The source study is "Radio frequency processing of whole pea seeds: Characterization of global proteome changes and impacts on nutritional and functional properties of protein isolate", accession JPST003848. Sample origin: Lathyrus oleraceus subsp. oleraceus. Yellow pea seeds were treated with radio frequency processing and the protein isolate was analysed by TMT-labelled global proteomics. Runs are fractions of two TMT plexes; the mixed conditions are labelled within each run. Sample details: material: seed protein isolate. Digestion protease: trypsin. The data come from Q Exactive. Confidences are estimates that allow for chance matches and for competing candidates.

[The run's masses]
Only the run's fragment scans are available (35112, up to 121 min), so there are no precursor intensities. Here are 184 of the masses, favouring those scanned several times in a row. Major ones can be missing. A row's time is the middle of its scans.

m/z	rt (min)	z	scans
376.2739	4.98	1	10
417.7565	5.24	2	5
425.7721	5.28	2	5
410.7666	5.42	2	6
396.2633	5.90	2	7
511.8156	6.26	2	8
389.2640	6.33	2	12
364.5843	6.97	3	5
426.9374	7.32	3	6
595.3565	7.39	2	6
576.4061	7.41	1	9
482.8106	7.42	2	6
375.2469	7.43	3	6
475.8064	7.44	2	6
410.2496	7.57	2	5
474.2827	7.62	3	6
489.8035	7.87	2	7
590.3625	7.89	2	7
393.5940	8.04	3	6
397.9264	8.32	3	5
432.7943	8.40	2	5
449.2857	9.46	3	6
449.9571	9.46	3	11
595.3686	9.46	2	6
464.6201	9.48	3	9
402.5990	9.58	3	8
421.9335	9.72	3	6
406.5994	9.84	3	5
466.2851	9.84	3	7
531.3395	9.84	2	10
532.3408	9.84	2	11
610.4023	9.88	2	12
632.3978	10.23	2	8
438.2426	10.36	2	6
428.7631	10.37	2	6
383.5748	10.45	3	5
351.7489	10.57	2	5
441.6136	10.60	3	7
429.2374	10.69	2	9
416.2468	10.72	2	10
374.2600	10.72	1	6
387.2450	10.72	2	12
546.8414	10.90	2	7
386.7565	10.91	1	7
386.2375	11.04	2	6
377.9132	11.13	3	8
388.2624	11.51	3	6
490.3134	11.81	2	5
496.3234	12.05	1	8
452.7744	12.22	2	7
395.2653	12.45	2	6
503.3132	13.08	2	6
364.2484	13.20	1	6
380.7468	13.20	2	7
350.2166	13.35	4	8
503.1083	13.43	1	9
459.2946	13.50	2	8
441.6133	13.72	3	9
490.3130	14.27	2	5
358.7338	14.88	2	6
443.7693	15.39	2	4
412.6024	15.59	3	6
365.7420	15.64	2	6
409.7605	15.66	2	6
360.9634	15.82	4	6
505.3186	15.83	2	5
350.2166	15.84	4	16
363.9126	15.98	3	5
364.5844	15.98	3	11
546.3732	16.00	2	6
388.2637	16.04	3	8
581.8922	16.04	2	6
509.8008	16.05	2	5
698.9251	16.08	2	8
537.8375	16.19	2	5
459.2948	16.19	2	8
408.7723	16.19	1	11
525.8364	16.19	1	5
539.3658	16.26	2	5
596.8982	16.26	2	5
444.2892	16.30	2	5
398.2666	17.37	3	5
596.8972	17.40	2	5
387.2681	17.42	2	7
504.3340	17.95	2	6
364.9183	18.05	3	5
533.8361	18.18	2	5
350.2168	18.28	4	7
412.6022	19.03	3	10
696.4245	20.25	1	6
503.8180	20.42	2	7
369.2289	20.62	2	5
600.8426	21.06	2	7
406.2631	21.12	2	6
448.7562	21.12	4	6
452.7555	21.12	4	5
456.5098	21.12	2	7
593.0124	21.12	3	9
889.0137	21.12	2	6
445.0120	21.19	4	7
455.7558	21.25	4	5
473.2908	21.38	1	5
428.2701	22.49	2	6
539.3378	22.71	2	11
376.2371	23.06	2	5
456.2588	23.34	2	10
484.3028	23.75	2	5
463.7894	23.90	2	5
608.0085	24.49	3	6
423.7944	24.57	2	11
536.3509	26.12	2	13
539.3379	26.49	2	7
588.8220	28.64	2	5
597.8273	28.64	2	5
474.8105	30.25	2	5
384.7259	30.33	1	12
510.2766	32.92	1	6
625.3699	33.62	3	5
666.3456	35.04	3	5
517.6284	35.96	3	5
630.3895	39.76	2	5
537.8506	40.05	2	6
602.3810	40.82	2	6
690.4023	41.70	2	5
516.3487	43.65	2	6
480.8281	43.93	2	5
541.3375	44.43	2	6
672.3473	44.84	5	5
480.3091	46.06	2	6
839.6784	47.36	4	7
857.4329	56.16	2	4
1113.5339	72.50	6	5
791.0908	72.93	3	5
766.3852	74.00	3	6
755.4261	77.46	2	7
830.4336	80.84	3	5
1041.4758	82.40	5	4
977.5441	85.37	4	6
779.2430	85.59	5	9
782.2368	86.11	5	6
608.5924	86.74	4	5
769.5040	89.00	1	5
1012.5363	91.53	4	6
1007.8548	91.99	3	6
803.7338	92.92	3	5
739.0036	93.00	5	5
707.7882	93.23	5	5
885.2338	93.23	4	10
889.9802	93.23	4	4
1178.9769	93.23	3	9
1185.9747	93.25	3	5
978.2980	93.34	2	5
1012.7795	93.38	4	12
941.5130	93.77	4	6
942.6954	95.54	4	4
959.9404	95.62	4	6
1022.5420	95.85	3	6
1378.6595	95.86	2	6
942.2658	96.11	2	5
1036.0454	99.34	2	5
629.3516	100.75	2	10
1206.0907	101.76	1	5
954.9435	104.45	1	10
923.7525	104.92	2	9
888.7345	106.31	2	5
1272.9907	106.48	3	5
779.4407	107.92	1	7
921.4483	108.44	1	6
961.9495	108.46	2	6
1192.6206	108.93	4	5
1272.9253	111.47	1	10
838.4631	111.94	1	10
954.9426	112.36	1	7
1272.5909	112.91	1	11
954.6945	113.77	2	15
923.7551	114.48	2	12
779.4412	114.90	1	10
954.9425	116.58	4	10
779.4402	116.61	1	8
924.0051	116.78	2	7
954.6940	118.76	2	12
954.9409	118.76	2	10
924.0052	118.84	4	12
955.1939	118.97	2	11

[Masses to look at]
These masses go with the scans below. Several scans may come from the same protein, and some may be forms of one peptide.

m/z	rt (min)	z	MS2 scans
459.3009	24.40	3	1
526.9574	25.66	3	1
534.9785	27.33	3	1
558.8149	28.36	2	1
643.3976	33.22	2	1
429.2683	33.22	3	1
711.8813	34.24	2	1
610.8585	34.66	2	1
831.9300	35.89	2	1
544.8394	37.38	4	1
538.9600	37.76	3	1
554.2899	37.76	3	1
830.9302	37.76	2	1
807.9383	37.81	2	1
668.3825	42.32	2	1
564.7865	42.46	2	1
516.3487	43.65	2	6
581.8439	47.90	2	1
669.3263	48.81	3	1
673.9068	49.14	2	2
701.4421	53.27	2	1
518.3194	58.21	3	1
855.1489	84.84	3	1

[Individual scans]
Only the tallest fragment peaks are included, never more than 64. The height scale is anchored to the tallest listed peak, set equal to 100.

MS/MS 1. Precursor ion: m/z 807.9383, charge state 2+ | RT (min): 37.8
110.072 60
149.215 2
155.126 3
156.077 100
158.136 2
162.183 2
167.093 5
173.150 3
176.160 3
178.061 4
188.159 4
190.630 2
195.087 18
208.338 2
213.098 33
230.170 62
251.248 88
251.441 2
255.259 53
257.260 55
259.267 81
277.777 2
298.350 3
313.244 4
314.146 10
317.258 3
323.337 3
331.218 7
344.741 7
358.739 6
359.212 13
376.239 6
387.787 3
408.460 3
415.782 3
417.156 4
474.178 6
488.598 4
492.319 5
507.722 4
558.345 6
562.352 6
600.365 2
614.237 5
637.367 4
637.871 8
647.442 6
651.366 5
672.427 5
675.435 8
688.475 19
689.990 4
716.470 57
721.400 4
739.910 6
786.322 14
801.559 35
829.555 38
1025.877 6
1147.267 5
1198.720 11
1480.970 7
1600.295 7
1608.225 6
Top hit: [+229.1629]-EK[+229.1629]LPGTGGCTGH (probable)
Peak identities: 156.077 (y1); 230.170 (tag ion); 110.072 (immonium H); 716.470 (b2); 829.555 (b3); 801.559 (a3); 213.098 (y2); 688.475 (a2); 195.087 (y2-H2O); 786.322 (y9); 359.212 (b1); 1198.720 (b8); 314.146 (y3); 331.218 (a1); 562.352 (b7-H2O^2+); 474.178 (y5); 651.366 (b9^2+); 614.237 (y7-H2O); 721.400 (b11-H2O^2+); 417.156 (y4)

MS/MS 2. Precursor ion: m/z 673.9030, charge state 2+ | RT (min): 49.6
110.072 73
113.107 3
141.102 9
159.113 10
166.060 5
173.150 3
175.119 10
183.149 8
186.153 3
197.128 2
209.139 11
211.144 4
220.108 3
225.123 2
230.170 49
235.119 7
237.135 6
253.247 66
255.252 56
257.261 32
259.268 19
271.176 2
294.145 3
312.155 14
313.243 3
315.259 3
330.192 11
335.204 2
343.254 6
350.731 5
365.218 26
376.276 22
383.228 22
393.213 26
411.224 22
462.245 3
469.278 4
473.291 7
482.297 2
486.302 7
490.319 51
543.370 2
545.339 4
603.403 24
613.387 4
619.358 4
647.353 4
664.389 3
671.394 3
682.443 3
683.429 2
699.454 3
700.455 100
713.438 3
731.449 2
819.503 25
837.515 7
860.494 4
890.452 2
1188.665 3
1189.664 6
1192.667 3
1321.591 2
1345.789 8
Top hit: (tmt)-LLSSTEPTLR selected as M+1 (favoured)
Peak identities: 230.170 (tag ion); 393.213 (y7-H2O^2+); 175.119 (y1); 1345.789 (precursor); 486.302 (y4); 343.254 (b1); 860.494 (b6); 469.278 (y4-NH3); 315.259 (a1); 664.389 (precursor-H2O^2+); 713.438 (b5-H2O); 890.452 (y8); 731.449 (b5); 543.370 (b3); 271.176 (y2-NH3)

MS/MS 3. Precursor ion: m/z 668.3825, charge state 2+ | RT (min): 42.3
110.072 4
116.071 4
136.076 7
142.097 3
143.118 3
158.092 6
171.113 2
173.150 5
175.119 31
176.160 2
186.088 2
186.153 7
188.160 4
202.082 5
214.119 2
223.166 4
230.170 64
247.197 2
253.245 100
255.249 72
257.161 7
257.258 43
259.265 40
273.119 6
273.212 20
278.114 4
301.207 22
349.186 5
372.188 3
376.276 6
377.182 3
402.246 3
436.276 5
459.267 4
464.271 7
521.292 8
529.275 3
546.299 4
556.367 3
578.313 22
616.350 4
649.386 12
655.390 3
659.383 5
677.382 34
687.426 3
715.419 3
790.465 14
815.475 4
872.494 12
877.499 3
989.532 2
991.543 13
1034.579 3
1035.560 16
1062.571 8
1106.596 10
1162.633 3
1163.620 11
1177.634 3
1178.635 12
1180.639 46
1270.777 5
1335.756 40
Top hit: (tmt)-AYGGVLSGGAVR (secure)
Peak identities: 230.170 (tag ion); 1335.756 (precursor); 677.382 (b5); 175.119 (y1); 301.207 (b1); 578.313 (b4); 273.212 (a1); 1035.560 (y11); 790.465 (b6); 991.543 (b9); 649.386 (a5); 872.494 (y10); 1062.571 (b10); 521.292 (b3); 464.271 (b2); 136.076 (immonium Y); 257.161 (y2-NH3); 158.092 (y1-NH3); 273.119 (internal-SGGA); 202.082 (internal-SGG); 436.276 (a2); 659.383 (y7); 278.114 (internal-YGG); 815.475 (y9); 459.267 (y5); 546.299 (y6); 1034.579 (a10); 377.182 (internal-YGGV); 402.246 (y4); 877.499 (b7); 529.275 (y6-NH3); 214.119 (internal-GGV); 186.088 (internal-GGA)

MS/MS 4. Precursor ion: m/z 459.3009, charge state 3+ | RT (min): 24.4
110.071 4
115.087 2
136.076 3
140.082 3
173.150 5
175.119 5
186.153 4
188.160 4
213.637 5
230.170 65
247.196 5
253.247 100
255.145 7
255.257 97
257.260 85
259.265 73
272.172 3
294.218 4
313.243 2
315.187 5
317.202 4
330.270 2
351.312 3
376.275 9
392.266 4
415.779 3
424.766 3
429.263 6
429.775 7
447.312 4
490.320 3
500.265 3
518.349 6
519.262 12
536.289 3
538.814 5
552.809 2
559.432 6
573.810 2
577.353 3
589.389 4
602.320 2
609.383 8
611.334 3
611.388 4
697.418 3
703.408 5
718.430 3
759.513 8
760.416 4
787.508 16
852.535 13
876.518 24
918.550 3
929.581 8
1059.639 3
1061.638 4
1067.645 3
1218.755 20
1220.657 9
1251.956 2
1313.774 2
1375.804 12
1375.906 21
Top hit: (tmt)-K(tmt)AEAAAK(tmt) (probable)
Peak identities: 230.170 (tag ion); 787.508 (b3); 376.275 (y1); 759.513 (a3); 929.581 (b5); 429.775 (b4^2+); 559.432 (a1); 518.349 (y3); 589.389 (y4); 294.218 (b1^2+); 447.312 (y2); 718.430 (y5)

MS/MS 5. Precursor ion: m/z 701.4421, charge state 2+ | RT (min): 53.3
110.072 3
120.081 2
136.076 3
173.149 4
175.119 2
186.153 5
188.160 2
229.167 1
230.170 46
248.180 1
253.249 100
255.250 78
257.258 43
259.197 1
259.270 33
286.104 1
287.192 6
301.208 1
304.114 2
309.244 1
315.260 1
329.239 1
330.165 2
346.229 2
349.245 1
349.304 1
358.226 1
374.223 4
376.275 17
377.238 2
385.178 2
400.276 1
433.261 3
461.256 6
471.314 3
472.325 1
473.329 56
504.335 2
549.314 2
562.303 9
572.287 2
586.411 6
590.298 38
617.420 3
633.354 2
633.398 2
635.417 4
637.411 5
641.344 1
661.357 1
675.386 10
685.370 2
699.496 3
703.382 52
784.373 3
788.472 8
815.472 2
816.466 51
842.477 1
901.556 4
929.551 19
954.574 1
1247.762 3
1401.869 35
Top hit: (tmt)-SGN(deam)TILLPK(tmt) (uncertain); else (tmt)-SGN(deam)ITLLPK(tmt) (outside chance)
Two adjacent residues could be the other way round.
Peak identities for the first candidate: 473.329 (y2); 703.382 (b5); 816.466 (b6); 230.170 (tag ion); 590.298 (b4); 1401.869 (precursor); 929.551 (b7); 376.275 (y1); 675.386 (a5); 562.303 (a4); 788.472 (a6); 586.411 (y3); 461.256 (a3); 374.223 (b2); 901.556 (a7); 699.496 (y4); 572.287 (b4-H2O); 346.229 (a2); 330.165 (internal-N(deam)TI); 685.370 (b5-H2O)

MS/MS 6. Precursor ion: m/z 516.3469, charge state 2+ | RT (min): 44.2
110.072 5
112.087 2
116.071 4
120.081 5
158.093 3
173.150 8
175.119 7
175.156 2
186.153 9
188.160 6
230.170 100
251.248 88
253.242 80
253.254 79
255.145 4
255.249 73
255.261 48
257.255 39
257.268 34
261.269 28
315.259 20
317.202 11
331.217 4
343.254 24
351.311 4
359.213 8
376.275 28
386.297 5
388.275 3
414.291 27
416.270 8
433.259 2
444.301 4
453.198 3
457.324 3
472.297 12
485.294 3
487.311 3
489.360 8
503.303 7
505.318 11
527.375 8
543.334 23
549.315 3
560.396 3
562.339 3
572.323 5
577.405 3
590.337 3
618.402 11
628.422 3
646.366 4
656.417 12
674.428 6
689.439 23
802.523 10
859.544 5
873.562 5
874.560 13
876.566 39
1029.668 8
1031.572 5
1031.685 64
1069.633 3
Top hit: no confident match

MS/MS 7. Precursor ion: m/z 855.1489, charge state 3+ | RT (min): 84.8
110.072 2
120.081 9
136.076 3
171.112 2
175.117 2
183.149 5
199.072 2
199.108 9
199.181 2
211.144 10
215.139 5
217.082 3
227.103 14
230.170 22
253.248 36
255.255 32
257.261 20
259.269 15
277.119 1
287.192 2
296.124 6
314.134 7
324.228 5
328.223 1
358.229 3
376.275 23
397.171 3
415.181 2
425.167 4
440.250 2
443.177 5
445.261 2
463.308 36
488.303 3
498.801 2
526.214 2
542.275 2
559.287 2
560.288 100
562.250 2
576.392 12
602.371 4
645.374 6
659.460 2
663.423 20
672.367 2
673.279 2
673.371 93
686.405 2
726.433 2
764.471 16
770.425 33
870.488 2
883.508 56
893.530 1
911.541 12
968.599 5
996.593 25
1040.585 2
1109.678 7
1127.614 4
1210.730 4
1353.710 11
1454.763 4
Top hit: (tmt)-GASDIPLLITPESEFTSLSK(tmt) (secure)
Peak identities: 560.288 (b4); 673.371 (b5); 883.508 (b7); 463.308 (y2); 770.425 (b6); 996.593 (b8); 376.275 (y1); 230.170 (tag ion); 663.423 (y4); 764.471 (y5); 227.103 (internal-PE); 576.392 (y3); 911.541 (y6); 1353.710 (y10); 211.144 (internal-IP); 199.108 (internal-TP); 120.081 (immonium F); 314.134 (internal-PES); 1109.678 (b9); 296.124 (internal-PES-H2O); 645.374 (a5); 183.149 (internal-IP-CO); 324.228 (internal-IPL); 968.599 (a8); 443.177 (internal-PESE); 215.139 (internal-IT); 1127.614 (y8); 1454.763 (y11); 1210.730 (b10); 217.082 (internal-ES); 358.229 (b2); 171.112 (internal-TP-CO); 415.181 (internal-TPES); 287.192 (b1); 445.261 (b3); 1040.585 (y7); 199.072 (internal-ES-H2O); 542.275 (b4-H2O); 277.119 (internal-EF); 328.223 (internal-LIT); 893.530 (y6-H2O)

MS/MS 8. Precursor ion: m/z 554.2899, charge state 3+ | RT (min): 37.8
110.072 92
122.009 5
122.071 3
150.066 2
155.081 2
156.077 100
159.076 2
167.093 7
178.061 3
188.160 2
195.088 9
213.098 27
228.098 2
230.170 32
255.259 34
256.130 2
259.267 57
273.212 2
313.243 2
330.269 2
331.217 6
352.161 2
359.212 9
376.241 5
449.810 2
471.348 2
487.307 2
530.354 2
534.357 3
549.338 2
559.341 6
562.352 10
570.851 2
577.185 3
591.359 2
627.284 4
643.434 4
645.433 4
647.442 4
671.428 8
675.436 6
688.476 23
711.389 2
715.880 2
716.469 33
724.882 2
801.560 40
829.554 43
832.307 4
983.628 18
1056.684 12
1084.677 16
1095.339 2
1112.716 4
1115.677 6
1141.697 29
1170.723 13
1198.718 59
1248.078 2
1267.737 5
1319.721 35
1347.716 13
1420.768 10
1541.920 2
Compared with scan 1, the neutral mass is about 45.99 Da heavier. Recurring here: scan 1's b1, b2, b3, b8, y1 and y2. Shifted by that mass: scan 1's y9 to 832.307.
Top hit: [+229.1629]-EK[+229.1629]LPGTGGC[+45.9877]TGH (probable)
Peak identities: 156.077 (y1); 110.072 (immonium H); 1198.718 (b8); 829.554 (b3); 801.560 (a3); 1319.721 (a9); 716.469 (b2); 230.170 (tag ion); 1141.697 (b7); 213.098 (y2); 688.476 (a2); 983.628 (b5); 1084.677 (b6); 1347.716 (b9); 1170.723 (a8); 1056.684 (a6); 562.352 (b7-H2O^2+); 195.088 (y2-H2O); 359.212 (b1); 331.217 (a1); 832.307 (y9); 577.185 (y6); 471.348 (internal-K[+229.1629]L); 715.880 (b10-H2O^2+); 256.130 (internal-PGT); 155.081 (internal-PG); 724.882 (b10^2+); 159.076 (internal-GT)

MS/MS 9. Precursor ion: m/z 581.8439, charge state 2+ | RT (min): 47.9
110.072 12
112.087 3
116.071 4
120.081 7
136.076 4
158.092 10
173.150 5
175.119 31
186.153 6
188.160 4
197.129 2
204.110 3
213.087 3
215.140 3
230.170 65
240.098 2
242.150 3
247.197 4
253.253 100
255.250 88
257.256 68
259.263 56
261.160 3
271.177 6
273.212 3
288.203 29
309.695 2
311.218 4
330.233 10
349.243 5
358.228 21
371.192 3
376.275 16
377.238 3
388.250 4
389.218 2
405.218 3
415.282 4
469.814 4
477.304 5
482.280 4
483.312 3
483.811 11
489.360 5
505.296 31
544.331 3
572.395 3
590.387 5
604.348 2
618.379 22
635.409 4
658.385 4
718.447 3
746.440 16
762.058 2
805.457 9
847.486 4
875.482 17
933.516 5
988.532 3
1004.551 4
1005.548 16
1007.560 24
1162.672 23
Top hit: (tmt)-QFLQEIR (probable)
Peak identities: 230.170 (tag ion); 505.296 (b2); 175.119 (y1); 288.203 (y2); 1162.672 (precursor); 618.379 (b3); 358.228 (b1); 875.482 (b5); 746.440 (b4); 158.092 (y1-NH3); 330.233 (a1); 805.457 (y6); 120.081 (immonium F); 271.177 (y2-NH3); 590.387 (a3); 477.304 (a2); 658.385 (y5); 847.486 (a5); 371.192 (internal-LQE); 718.447 (a4); 112.087 (immonium R-NH3); 389.218 (internal-FLQ)

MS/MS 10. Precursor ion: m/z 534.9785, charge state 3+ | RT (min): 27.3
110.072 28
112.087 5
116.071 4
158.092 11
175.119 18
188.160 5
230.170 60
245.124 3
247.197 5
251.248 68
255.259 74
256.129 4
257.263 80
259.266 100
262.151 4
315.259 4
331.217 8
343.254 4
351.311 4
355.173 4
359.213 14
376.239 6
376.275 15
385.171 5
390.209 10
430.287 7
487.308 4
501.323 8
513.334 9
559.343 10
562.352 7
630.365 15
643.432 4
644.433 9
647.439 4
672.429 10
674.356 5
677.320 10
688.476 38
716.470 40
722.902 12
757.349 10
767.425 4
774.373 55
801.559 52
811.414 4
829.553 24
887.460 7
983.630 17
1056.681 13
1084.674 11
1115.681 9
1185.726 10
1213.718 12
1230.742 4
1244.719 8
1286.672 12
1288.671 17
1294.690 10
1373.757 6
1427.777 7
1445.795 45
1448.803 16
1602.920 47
Top hit: (tmt)-EK(tmt)IPGTEQSR (secure)
Peak identities: 230.170 (tag ion); 774.373 (y7); 801.559 (a3); 1602.920 (precursor); 716.470 (b2); 688.476 (a2); 829.553 (b3); 175.119 (y1); 983.630 (b5); 359.213 (b1); 1056.681 (a6); 1213.718 (b7); 1084.674 (b6); 158.092 (y1-NH3); 757.349 (y7-NH3); 1185.726 (a7); 390.209 (y3); 677.320 (y6); 1244.719 (y9); 331.217 (a1); 887.460 (y8); 385.171 (internal-PGTE); 112.087 (immonium R-NH3); 256.129 (internal-PGT); 262.151 (y2); 245.124 (y2-NH3)

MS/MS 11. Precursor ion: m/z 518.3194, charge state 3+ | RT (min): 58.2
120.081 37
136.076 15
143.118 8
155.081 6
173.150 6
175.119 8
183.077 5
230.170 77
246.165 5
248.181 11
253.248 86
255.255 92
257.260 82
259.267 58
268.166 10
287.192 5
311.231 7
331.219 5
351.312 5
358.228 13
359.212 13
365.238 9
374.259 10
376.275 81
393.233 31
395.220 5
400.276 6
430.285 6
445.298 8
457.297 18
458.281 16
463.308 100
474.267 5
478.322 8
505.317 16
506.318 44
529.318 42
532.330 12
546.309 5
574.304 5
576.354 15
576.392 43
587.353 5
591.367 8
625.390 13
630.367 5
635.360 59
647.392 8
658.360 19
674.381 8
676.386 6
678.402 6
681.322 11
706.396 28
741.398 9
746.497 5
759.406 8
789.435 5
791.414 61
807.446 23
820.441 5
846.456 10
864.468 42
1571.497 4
Top hit: (tmt)-YIEATGIISK(tmt) (secure)
Peak identities: 463.308 (y2); 376.275 (y1); 230.170 (tag ion); 635.360 (b3); 506.318 (b2); 576.392 (y3); 864.468 (b6); 393.233 (b1); 706.396 (b4); 807.446 (b5); 136.076 (immonium Y); 846.456 (b6-H2O); 365.238 (a1); 445.298 (y2-H2O); 478.322 (a2); 678.402 (a4); 746.497 (y5); 789.435 (b5-H2O)
Looks chimeric with: (tmt)-EVAFDIAAEK(tmt) (3+, m/z 517.63): 458.281 (b2); 505.317 (y2); 529.318 (b3); 576.354 (y3); 647.392 (y4); 676.386 (b4); 791.414 (b5)

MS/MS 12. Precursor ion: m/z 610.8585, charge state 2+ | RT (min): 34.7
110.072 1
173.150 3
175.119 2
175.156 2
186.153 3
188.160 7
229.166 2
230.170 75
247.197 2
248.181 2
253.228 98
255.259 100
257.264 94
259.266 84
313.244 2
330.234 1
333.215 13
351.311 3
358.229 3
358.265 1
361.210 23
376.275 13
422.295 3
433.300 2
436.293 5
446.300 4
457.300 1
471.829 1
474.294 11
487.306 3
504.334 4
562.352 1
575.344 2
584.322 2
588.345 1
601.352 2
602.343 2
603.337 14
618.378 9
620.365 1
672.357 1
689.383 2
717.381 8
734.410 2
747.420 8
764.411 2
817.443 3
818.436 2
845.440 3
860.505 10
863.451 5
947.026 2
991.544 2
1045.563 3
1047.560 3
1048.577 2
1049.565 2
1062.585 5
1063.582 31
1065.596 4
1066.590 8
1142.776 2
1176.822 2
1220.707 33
Top hit: (tmt)-MLENAGK(tmt) (uncertain); else (tmt)-LMENAGK(tmt) (outside chance)
Two adjacent residues could be the other way round.
Peak identities for the first candidate: 230.170 (tag ion); 1220.707 (precursor); 361.210 (b1); 603.337 (b3); 376.275 (y1); 333.215 (a1); 474.294 (b2); 860.505 (y6); 618.378 (y4); 747.420 (y5); 717.381 (b4); 446.300 (a2); 504.334 (y3); 845.440 (b6); 487.306 (y3-NH3); 817.443 (a6); 575.344 (a3); 602.343 (precursor-NH3^2+); 689.383 (a4); 601.352 (y4-NH3); 433.300 (y2); 358.265 (y1-H2O)

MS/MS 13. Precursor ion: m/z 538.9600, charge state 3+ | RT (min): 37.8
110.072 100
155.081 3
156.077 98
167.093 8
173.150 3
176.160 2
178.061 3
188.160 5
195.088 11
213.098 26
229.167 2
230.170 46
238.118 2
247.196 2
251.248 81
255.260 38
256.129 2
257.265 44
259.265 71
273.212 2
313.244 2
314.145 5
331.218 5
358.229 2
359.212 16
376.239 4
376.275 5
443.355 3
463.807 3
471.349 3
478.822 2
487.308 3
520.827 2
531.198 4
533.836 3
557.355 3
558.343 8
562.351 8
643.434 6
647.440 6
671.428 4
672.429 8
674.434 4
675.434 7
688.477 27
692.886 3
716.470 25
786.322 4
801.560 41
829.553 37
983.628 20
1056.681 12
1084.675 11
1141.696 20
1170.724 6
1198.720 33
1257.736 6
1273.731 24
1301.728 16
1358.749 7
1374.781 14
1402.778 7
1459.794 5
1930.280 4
The same neutral mass as scan 1, at another charge and at about the same time. The peaks in common include that scan's b1, b2, b3, b8, y1, y2, y3 and y9.
Top hit: [+229.1629]-EK[+229.1629]LPGTGGCTGH (probable)
Peak identities: 110.072 (immonium H); 156.077 (y1); 230.170 (tag ion); 801.560 (a3); 829.553 (b3); 1198.720 (b8); 688.477 (a2); 213.098 (y2); 716.470 (b2); 1273.731 (a9); 1141.696 (b7); 983.628 (b5); 359.212 (b1); 1301.728 (b9); 1374.781 (a10); 1056.681 (a6); 1084.675 (b6); 195.088 (y2-H2O); 562.351 (b7-H2O^2+); 1402.778 (b10); 1170.724 (a8); 331.218 (a1); 1459.794 (b11); 314.145 (y3); 786.322 (y9); 531.198 (y6); 533.836 (b6-H2O^2+); 471.349 (internal-K[+229.1629]L); 155.081 (internal-PG); 692.886 (b10-H2O^2+); 463.807 (b4^2+); 443.355 (internal-K[+229.1629]L-CO); 256.129 (internal-PGT); 238.118 (internal-PGT-H2O)

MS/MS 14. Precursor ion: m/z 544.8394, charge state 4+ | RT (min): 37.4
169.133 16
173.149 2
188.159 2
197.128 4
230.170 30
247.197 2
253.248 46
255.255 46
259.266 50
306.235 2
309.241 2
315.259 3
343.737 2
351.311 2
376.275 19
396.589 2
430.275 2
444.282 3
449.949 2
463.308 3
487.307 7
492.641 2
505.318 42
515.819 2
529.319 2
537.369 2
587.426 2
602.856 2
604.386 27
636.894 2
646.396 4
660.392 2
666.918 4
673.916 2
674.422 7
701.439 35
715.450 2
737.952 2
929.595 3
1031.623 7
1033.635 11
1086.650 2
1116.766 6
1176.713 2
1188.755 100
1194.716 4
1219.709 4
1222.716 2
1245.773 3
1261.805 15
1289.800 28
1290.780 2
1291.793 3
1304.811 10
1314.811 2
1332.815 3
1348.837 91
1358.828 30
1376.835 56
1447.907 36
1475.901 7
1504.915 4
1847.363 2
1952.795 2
Top hit: (tmt)-K(tmt)K(tmt)EDTSVPVEK(tmt) (secure)
Peak identities: 1188.755 (b4); 1348.837 (a6); 1376.835 (b6); 505.318 (y2); 1447.907 (a7); 701.439 (y4); 1358.828 (b6-H2O); 230.170 (tag ion); 1289.800 (b5); 604.386 (y3); 376.275 (y1); 169.133 (internal-VP-CO); 1261.805 (a5); 487.307 (y2-H2O); 1475.901 (b7); 197.128 (internal-VP); 636.894 (b5-NH3^2+); 492.641 (b7^3+); 537.369 (b3^2+); 587.426 (b1)

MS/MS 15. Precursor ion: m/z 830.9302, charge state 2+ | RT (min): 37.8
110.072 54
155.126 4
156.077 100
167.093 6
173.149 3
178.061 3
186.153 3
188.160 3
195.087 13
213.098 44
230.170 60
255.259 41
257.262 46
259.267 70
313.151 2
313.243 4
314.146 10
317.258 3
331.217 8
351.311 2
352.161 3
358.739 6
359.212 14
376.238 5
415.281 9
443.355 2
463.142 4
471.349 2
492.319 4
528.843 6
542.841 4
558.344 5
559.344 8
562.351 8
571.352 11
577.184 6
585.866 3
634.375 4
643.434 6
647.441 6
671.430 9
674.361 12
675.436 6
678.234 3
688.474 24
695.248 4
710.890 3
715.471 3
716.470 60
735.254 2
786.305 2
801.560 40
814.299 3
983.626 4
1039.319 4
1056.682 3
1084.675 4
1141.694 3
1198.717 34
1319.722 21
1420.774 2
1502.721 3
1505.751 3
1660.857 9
The same neutral mass as scan 8, in a different charge state and at about the same time. Shared peaks include that scan's b2, b5, b6, b7, b8, y1, y2 and y6.
Top hit: [+229.1629]-EK[+229.1629]LPGTGGC[+45.9877]TGH (probable)
Peak identities: 156.077 (y1); 716.470 (b2); 230.170 (tag ion); 110.072 (immonium H); 213.098 (y2); 801.560 (a3); 1198.717 (b8); 688.474 (a2); 359.212 (b1); 195.087 (y2-H2O); 674.361 (b9^2+); 571.352 (b7^2+); 314.146 (y3); 1660.857 (precursor); 562.351 (b7-H2O^2+); 331.217 (a1); 577.184 (y6); 463.142 (y4); 542.841 (b6^2+); 1084.675 (b6); 983.626 (b5); 1141.694 (b7); 678.234 (y7); 814.299 (y9-H2O); 1056.682 (a6); 735.254 (y8); 471.349 (internal-K[+229.1629]L); 443.355 (internal-K[+229.1629]L-CO); 313.151 (internal-PGTG)

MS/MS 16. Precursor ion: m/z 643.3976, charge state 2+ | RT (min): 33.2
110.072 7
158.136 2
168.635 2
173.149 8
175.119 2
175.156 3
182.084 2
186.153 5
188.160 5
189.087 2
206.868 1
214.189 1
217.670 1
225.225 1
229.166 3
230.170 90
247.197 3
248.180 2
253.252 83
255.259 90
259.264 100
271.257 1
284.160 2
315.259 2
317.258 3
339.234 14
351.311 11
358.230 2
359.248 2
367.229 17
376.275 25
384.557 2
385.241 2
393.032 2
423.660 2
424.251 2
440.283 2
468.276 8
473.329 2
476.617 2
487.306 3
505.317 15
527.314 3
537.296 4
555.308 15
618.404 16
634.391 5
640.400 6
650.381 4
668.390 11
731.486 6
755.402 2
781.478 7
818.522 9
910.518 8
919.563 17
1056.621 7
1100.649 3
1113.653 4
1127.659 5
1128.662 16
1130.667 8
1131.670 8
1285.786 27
Top hit: (tmt)-HTSLLEK(tmt) (secure)
Peak identities: 230.170 (tag ion); 1285.786 (precursor); 376.275 (y1); 919.563 (y6); 367.229 (b1); 618.404 (y3); 555.308 (b3); 505.317 (y2); 339.234 (a1); 668.390 (b4); 818.522 (y5); 468.276 (b2); 910.518 (b6); 781.478 (b5); 110.072 (immonium H); 731.486 (y4); 640.400 (a4); 634.391 (precursor-H2O^2+); 650.381 (b4-H2O); 537.296 (b3-H2O); 487.306 (y2-H2O); 527.314 (a3); 440.283 (a2); 359.248 (y1-NH3)

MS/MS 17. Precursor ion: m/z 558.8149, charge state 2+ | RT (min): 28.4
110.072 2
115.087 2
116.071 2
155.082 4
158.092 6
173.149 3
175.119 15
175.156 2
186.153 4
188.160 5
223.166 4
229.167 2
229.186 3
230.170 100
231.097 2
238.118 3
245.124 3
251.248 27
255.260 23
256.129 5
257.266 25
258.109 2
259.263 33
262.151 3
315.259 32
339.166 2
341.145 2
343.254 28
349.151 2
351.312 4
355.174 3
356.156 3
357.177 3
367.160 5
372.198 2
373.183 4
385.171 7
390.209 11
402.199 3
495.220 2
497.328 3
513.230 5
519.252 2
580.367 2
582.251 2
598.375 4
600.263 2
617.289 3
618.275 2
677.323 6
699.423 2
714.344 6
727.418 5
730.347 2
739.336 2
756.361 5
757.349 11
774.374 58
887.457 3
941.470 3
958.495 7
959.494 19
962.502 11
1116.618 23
Against scan 10, the neutral mass is about 486.30 Da lighter. Recurring here: that scan's y1, y2, y3, y6 and y7. Moved by the same mass: scan 10's b3 to 343.254 (b1 here), b5 to 497.328 (b3 here), b6 to 598.375 (b4 here), b7 to 727.418 (b5 here).
Top hit: (tmt)-IPGTEQSR (secure)
Peak identities: 230.170 (tag ion); 774.374 (y7); 315.259 (a1); 343.254 (b1); 1116.618 (precursor); 175.119 (y1); 390.209 (y3); 757.349 (y7-NH3); 385.171 (internal-PGTE); 677.323 (y6); 158.092 (y1-NH3); 256.129 (internal-PGT); 513.230 (internal-PGTEQ); 727.418 (b5); 756.361 (y7-H2O); 598.375 (b4); 373.183 (y3-NH3); 245.124 (y2-NH3); 497.328 (b3); 238.118 (internal-PGT-H2O); 262.151 (y2); 580.367 (b4-H2O); 339.166 (y6^2+); 519.252 (y4); 699.423 (a5); 600.263 (internal-PGTEQS); 372.198 (y3-H2O)

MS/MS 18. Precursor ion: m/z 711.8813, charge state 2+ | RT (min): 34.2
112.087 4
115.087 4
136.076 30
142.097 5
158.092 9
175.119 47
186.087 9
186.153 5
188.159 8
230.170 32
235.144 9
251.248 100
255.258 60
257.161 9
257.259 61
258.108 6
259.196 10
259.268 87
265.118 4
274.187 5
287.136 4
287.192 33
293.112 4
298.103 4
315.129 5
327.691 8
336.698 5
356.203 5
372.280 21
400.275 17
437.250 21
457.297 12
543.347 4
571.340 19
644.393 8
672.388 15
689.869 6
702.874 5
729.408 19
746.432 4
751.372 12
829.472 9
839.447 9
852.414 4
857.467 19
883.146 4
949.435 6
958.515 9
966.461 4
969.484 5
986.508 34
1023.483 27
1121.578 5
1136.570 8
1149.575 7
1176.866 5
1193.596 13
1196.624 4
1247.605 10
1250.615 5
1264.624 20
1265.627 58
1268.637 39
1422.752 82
Top hit: (tmt)-GIGNTGQEYVR (secure)
Peak identities: 1422.752 (precursor); 175.119 (y1); 986.508 (b8); 287.192 (b1); 230.170 (tag ion); 136.076 (immonium Y); 1023.483 (y9); 372.280 (a2); 437.250 (y3); 571.340 (b4); 729.408 (b6); 857.467 (b7); 400.275 (b2); 672.388 (b5); 457.297 (b3); 751.372 (y6); 259.196 (a1); 958.515 (a8); 257.161 (y2-NH3); 158.092 (y1-NH3); 829.472 (a7); 1136.570 (y10); 644.393 (a5); 1149.575 (b9); 949.435 (y8-NH3); 702.874 (precursor-H2O^2+); 969.484 (b8-NH3); 315.129 (internal-GQE); 274.187 (y2); 1121.578 (a9); 112.087 (immonium R-NH3); 852.414 (y7); 543.347 (a4); 287.136 (internal-TGQ); 966.461 (y8)

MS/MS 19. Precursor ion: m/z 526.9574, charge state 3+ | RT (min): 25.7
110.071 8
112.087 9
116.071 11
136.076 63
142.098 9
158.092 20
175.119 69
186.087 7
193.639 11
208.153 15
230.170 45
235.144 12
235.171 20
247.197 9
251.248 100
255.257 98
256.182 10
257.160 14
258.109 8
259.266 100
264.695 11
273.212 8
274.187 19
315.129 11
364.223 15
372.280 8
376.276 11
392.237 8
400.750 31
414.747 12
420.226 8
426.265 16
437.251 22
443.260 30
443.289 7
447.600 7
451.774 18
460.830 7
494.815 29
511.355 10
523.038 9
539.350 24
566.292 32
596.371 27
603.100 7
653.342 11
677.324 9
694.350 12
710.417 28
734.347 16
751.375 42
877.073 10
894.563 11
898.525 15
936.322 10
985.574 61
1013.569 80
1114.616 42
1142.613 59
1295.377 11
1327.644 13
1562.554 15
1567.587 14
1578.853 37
Against scan 18, this peptide measures about 156.10 Da heavier. Shared peaks include scan 18's y1, y2, y3 and y6. Moved by the same mass: that scan's b1 to 443.289 (b2 here), b7 to 1013.569 (b8 here), b8 to 1142.613 (b9 here).
Top hit: (tmt)-RGIGNTGQEYVR (secure)
Peak identities: 1013.569 (b8); 175.119 (y1); 136.076 (immonium Y); 985.574 (a8); 1142.613 (b9); 230.170 (tag ion); 1114.616 (a9); 751.375 (y6); 1578.853 (precursor); 566.292 (y4); 443.260 (b7^2+); 710.417 (b5-NH3); 596.371 (b4-NH3); 539.350 (b3-NH3); 437.251 (y3); 158.092 (y1-NH3); 274.187 (y2); 426.265 (b2-NH3); 734.347 (y6-NH3); 364.223 (b5^2+); 257.160 (y2-NH3); 694.350 (y5); 414.747 (b6^2+); 653.342 (b10^2+); 315.129 (internal-GQE); 193.639 (b1^2+); 677.324 (y5-NH3); 112.087 (immonium R-NH3); 258.109 (internal-QE); 420.226 (y3-NH3); 186.087 (internal-GQ); 443.289 (b2)

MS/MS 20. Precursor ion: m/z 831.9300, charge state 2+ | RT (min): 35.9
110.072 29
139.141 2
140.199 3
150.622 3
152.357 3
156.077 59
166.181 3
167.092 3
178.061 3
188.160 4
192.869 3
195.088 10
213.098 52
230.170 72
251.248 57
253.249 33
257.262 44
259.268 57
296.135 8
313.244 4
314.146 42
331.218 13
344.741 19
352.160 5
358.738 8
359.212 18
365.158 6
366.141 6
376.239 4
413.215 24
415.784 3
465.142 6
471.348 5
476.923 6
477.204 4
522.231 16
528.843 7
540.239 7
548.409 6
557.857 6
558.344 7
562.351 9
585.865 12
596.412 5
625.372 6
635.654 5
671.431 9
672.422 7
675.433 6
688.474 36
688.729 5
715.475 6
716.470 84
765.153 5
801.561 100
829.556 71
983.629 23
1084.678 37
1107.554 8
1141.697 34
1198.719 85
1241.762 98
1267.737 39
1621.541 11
Top hit: [+229.1629]-EK[+229.1629]LPGTGGC[+45.9877]TGH selected as M+2 (probable)
Peak identities: 801.561 (a3); 1198.719 (b8); 716.470 (b2); 230.170 (tag ion); 829.556 (b3); 156.077 (y1); 213.098 (y2); 314.146 (y3); 1084.678 (b6); 688.474 (a2); 1141.697 (b7); 110.072 (immonium H); 983.629 (b5); 359.212 (b1); 331.218 (a1); 195.088 (y2-H2O); 562.351 (b7-H2O^2+); 296.135 (y3-H2O); 471.348 (internal-K[+229.1629]L)

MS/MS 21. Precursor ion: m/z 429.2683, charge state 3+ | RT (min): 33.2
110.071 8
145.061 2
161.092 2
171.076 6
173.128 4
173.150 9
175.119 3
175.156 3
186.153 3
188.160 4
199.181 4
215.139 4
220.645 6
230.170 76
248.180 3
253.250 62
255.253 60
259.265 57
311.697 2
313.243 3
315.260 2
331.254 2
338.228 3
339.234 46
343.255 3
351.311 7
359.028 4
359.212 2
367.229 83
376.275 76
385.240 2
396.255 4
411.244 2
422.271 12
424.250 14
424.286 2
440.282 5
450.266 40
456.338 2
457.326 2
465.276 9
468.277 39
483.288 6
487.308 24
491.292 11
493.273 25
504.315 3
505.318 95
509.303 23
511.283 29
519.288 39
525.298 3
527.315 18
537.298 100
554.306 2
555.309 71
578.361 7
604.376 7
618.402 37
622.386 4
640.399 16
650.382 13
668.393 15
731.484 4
Same neutral mass as scan 16, at another charge and at about the same time. Shared peaks include scan 16's b1, b2, b3, b4, y1, y2, y3 and y4.
Top hit: (tmt)-HTSLLEK(tmt) (secure)
Peak identities: 537.298 (b3-H2O); 505.318 (y2); 367.229 (b1); 230.170 (tag ion); 376.275 (y1); 555.309 (b3); 339.234 (a1); 450.266 (b2-H2O); 468.277 (b2); 618.402 (y3); 487.308 (y2-H2O); 527.315 (a3); 640.399 (a4); 668.393 (b4); 650.382 (b4-H2O); 110.071 (immonium H); 440.282 (a2); 731.484 (y4)

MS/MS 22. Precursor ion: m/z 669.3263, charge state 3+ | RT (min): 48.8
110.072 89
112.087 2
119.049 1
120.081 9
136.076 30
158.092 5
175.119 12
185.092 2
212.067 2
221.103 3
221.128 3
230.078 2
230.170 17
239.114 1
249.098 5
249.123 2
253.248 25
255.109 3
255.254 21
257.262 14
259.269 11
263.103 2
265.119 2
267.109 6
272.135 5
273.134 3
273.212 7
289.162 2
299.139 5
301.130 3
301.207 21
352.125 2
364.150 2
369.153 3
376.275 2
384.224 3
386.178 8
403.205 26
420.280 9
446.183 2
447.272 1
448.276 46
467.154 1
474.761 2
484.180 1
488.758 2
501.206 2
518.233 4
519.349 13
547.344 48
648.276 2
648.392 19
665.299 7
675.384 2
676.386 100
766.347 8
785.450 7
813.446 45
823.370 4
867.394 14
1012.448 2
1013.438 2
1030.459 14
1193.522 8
Top hit: (tmt)-AFVEHYYTTFDNNR (secure)
Peak identities: 676.386 (b4); 110.072 (immonium H); 547.344 (b3); 448.276 (b2); 813.446 (b5); 136.076 (immonium Y); 403.205 (y3); 301.207 (b1); 648.392 (a4); 230.170 (tag ion); 1030.459 (y8); 867.394 (y7); 519.349 (a3); 175.119 (y1); 420.280 (a2); 120.081 (immonium F); 766.347 (y6); 1193.522 (y9); 386.178 (y3-NH3); 785.450 (a5); 273.212 (a1); 665.299 (y5); 267.109 (internal-EH); 272.135 (y2-NH3); 249.098 (internal-EH-H2O); 158.092 (y1-NH3); 518.233 (y4); 273.134 (internal-HY-CO); 301.130 (internal-HY); 221.128 (internal-TF-CO); 1012.448 (y8-H2O); 1013.438 (y8-NH3); 249.123 (internal-TF); 112.087 (immonium R-NH3); 289.162 (y2); 265.119 (internal-YT); 230.078 (internal-DN); 488.758 (b6^2+); 263.103 (internal-FD); 364.150 (internal-TFD); 501.206 (y4-NH3); 648.276 (y5-NH3); 239.114 (internal-EH-CO)

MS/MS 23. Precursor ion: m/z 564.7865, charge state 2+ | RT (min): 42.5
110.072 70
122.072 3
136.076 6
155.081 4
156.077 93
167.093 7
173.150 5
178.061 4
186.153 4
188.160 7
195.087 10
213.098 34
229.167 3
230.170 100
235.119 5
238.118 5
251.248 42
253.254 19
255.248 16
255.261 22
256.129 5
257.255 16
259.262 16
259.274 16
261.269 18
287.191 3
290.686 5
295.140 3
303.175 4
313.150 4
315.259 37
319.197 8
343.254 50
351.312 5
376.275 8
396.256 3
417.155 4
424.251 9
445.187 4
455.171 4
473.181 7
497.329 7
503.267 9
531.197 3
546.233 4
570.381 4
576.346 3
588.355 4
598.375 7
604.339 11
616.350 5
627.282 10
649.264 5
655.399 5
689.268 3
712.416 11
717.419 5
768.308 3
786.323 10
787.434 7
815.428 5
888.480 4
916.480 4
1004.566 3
Relative to scan 13, this peptide measures about 486.30 Da lighter. Shared peaks include scan 13's y1, y2, y6 and y9. Shifted by that mass: scan 13's b3 to 343.254 (b1 here), b5 to 497.329 (b3 here), b6 to 598.375 (b4 here), b7 to 655.399 (b5 here), b8 to 712.416 (b6 here).
Top hit: [+229.1629]-LPGTGGCTGH (probable)
Peak identities: 230.170 (tag ion); 156.077 (y1); 110.072 (immonium H); 343.254 (b1); 315.259 (a1); 213.098 (y2); 712.416 (b6); 195.087 (y2-H2O); 786.323 (y9); 787.434 (a7); 497.329 (b3); 598.375 (b4); 473.181 (internal-PGTGGC); 815.428 (b7); 256.129 (internal-PGT); 655.399 (b5); 238.118 (internal-PGT-H2O); 888.480 (a8); 313.150 (internal-PGTG); 916.480 (b8); 155.081 (internal-PG); 570.381 (a4); 417.155 (y4); 531.197 (y6); 689.268 (y8); 768.308 (y9-H2O)

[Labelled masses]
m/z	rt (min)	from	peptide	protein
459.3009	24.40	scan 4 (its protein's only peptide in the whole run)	(tmt)-K(tmt)AEAAAK(tmt)	Coiled-coil domain-containing protein (A0A9D5ABG0) (rests on one peptide)
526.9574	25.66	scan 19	(tmt)-RGIGNTGQEYVR	DHN2
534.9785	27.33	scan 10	(tmt)-EK(tmt)IPGTEQSR	DHN2 (or a close relative)
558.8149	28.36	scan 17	(tmt)-IPGTEQSR	DHN2 (or a close relative)
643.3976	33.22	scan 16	(tmt)-HTSLLEK(tmt)	Dehydrin (A0A9D5AE83)
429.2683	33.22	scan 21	(tmt)-HTSLLEK(tmt)	Dehydrin (A0A9D5AE83)
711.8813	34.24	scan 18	(tmt)-GIGNTGQEYVR	DHN2 (or a close relative)
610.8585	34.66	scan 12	(tmt)-MLENAGK(tmt) (uncertain)	-
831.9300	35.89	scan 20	[+229.1629]-EK[+229.1629]LPGTGGC[+45.9877]TGH selected as M+2	DHN2 (or a close relative)
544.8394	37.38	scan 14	(tmt)-K(tmt)K(tmt)EDTSVPVEK(tmt)	Dehydrin (A0A9D5AE83)
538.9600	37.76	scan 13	[+229.1629]-EK[+229.1629]LPGTGGCTGH	DHN2 (or a close relative)
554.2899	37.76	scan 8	[+229.1629]-EK[+229.1629]LPGTGGC[+45.9877]TGH	DHN2 (or a close relative)
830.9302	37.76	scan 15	[+229.1629]-EK[+229.1629]LPGTGGC[+45.9877]TGH	DHN2 (or a close relative)
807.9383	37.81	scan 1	[+229.1629]-EK[+229.1629]LPGTGGCTGH	DHN2 (or a close relative)
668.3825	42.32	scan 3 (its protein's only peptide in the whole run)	(tmt)-AYGGVLSGGAVR	RPL34 (rests on one peptide)
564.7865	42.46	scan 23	[+229.1629]-LPGTGGCTGH	DHN2 (or a close relative)
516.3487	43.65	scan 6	unlabelled	-
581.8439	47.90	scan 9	(tmt)-QFLQEIR	cytidine deaminase (A0A9D5BEP1)
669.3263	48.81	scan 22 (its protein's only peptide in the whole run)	(tmt)-AFVEHYYTTFDNNR	Nuclear transport factor 2A (A0A9D4VLY8) (rests on one peptide)
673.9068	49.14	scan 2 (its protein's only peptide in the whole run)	(tmt)-LLSSTEPTLR selected as M+1 (uncertain)	Fumarylacetoacetase (A0A9D5BNZ5), if the peptide is right (rests on one peptide)
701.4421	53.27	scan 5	(tmt)-SGN(deam)TILLPK(tmt) (uncertain)	-
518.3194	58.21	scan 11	(tmt)-YIEATGIISK(tmt)	Mitochondrial import inner membrane translocase subunit (A0A9D5AGB5)
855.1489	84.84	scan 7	(tmt)-GASDIPLLITPESEFTSLSK(tmt)	cytidine deaminase (A0A9D5BEP1)

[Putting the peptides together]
- Scans 1, 8, 10, 13, 15, 17, 18, 19, 20 and 23: 6 peptides of Dehydrin DHN2 (DHN2, P28640). These scans cover residues 128-137, 156-166, 191-202 and 221-232 of its 232 residues. 5 of the peptides could also come from a close relative.
- Scans 7 and 9: 2 peptides of cytidine deaminase (KIW84_011274, A0A9D5BEP1). These scans cover residues 109-135 of its 305 residues.
- Scans 14, 16 and 21: 2 peptides of Dehydrin (KIW84_050139, A0A9D5AE83). These scans cover residues 75-81 and 111-121 of its 216 residues.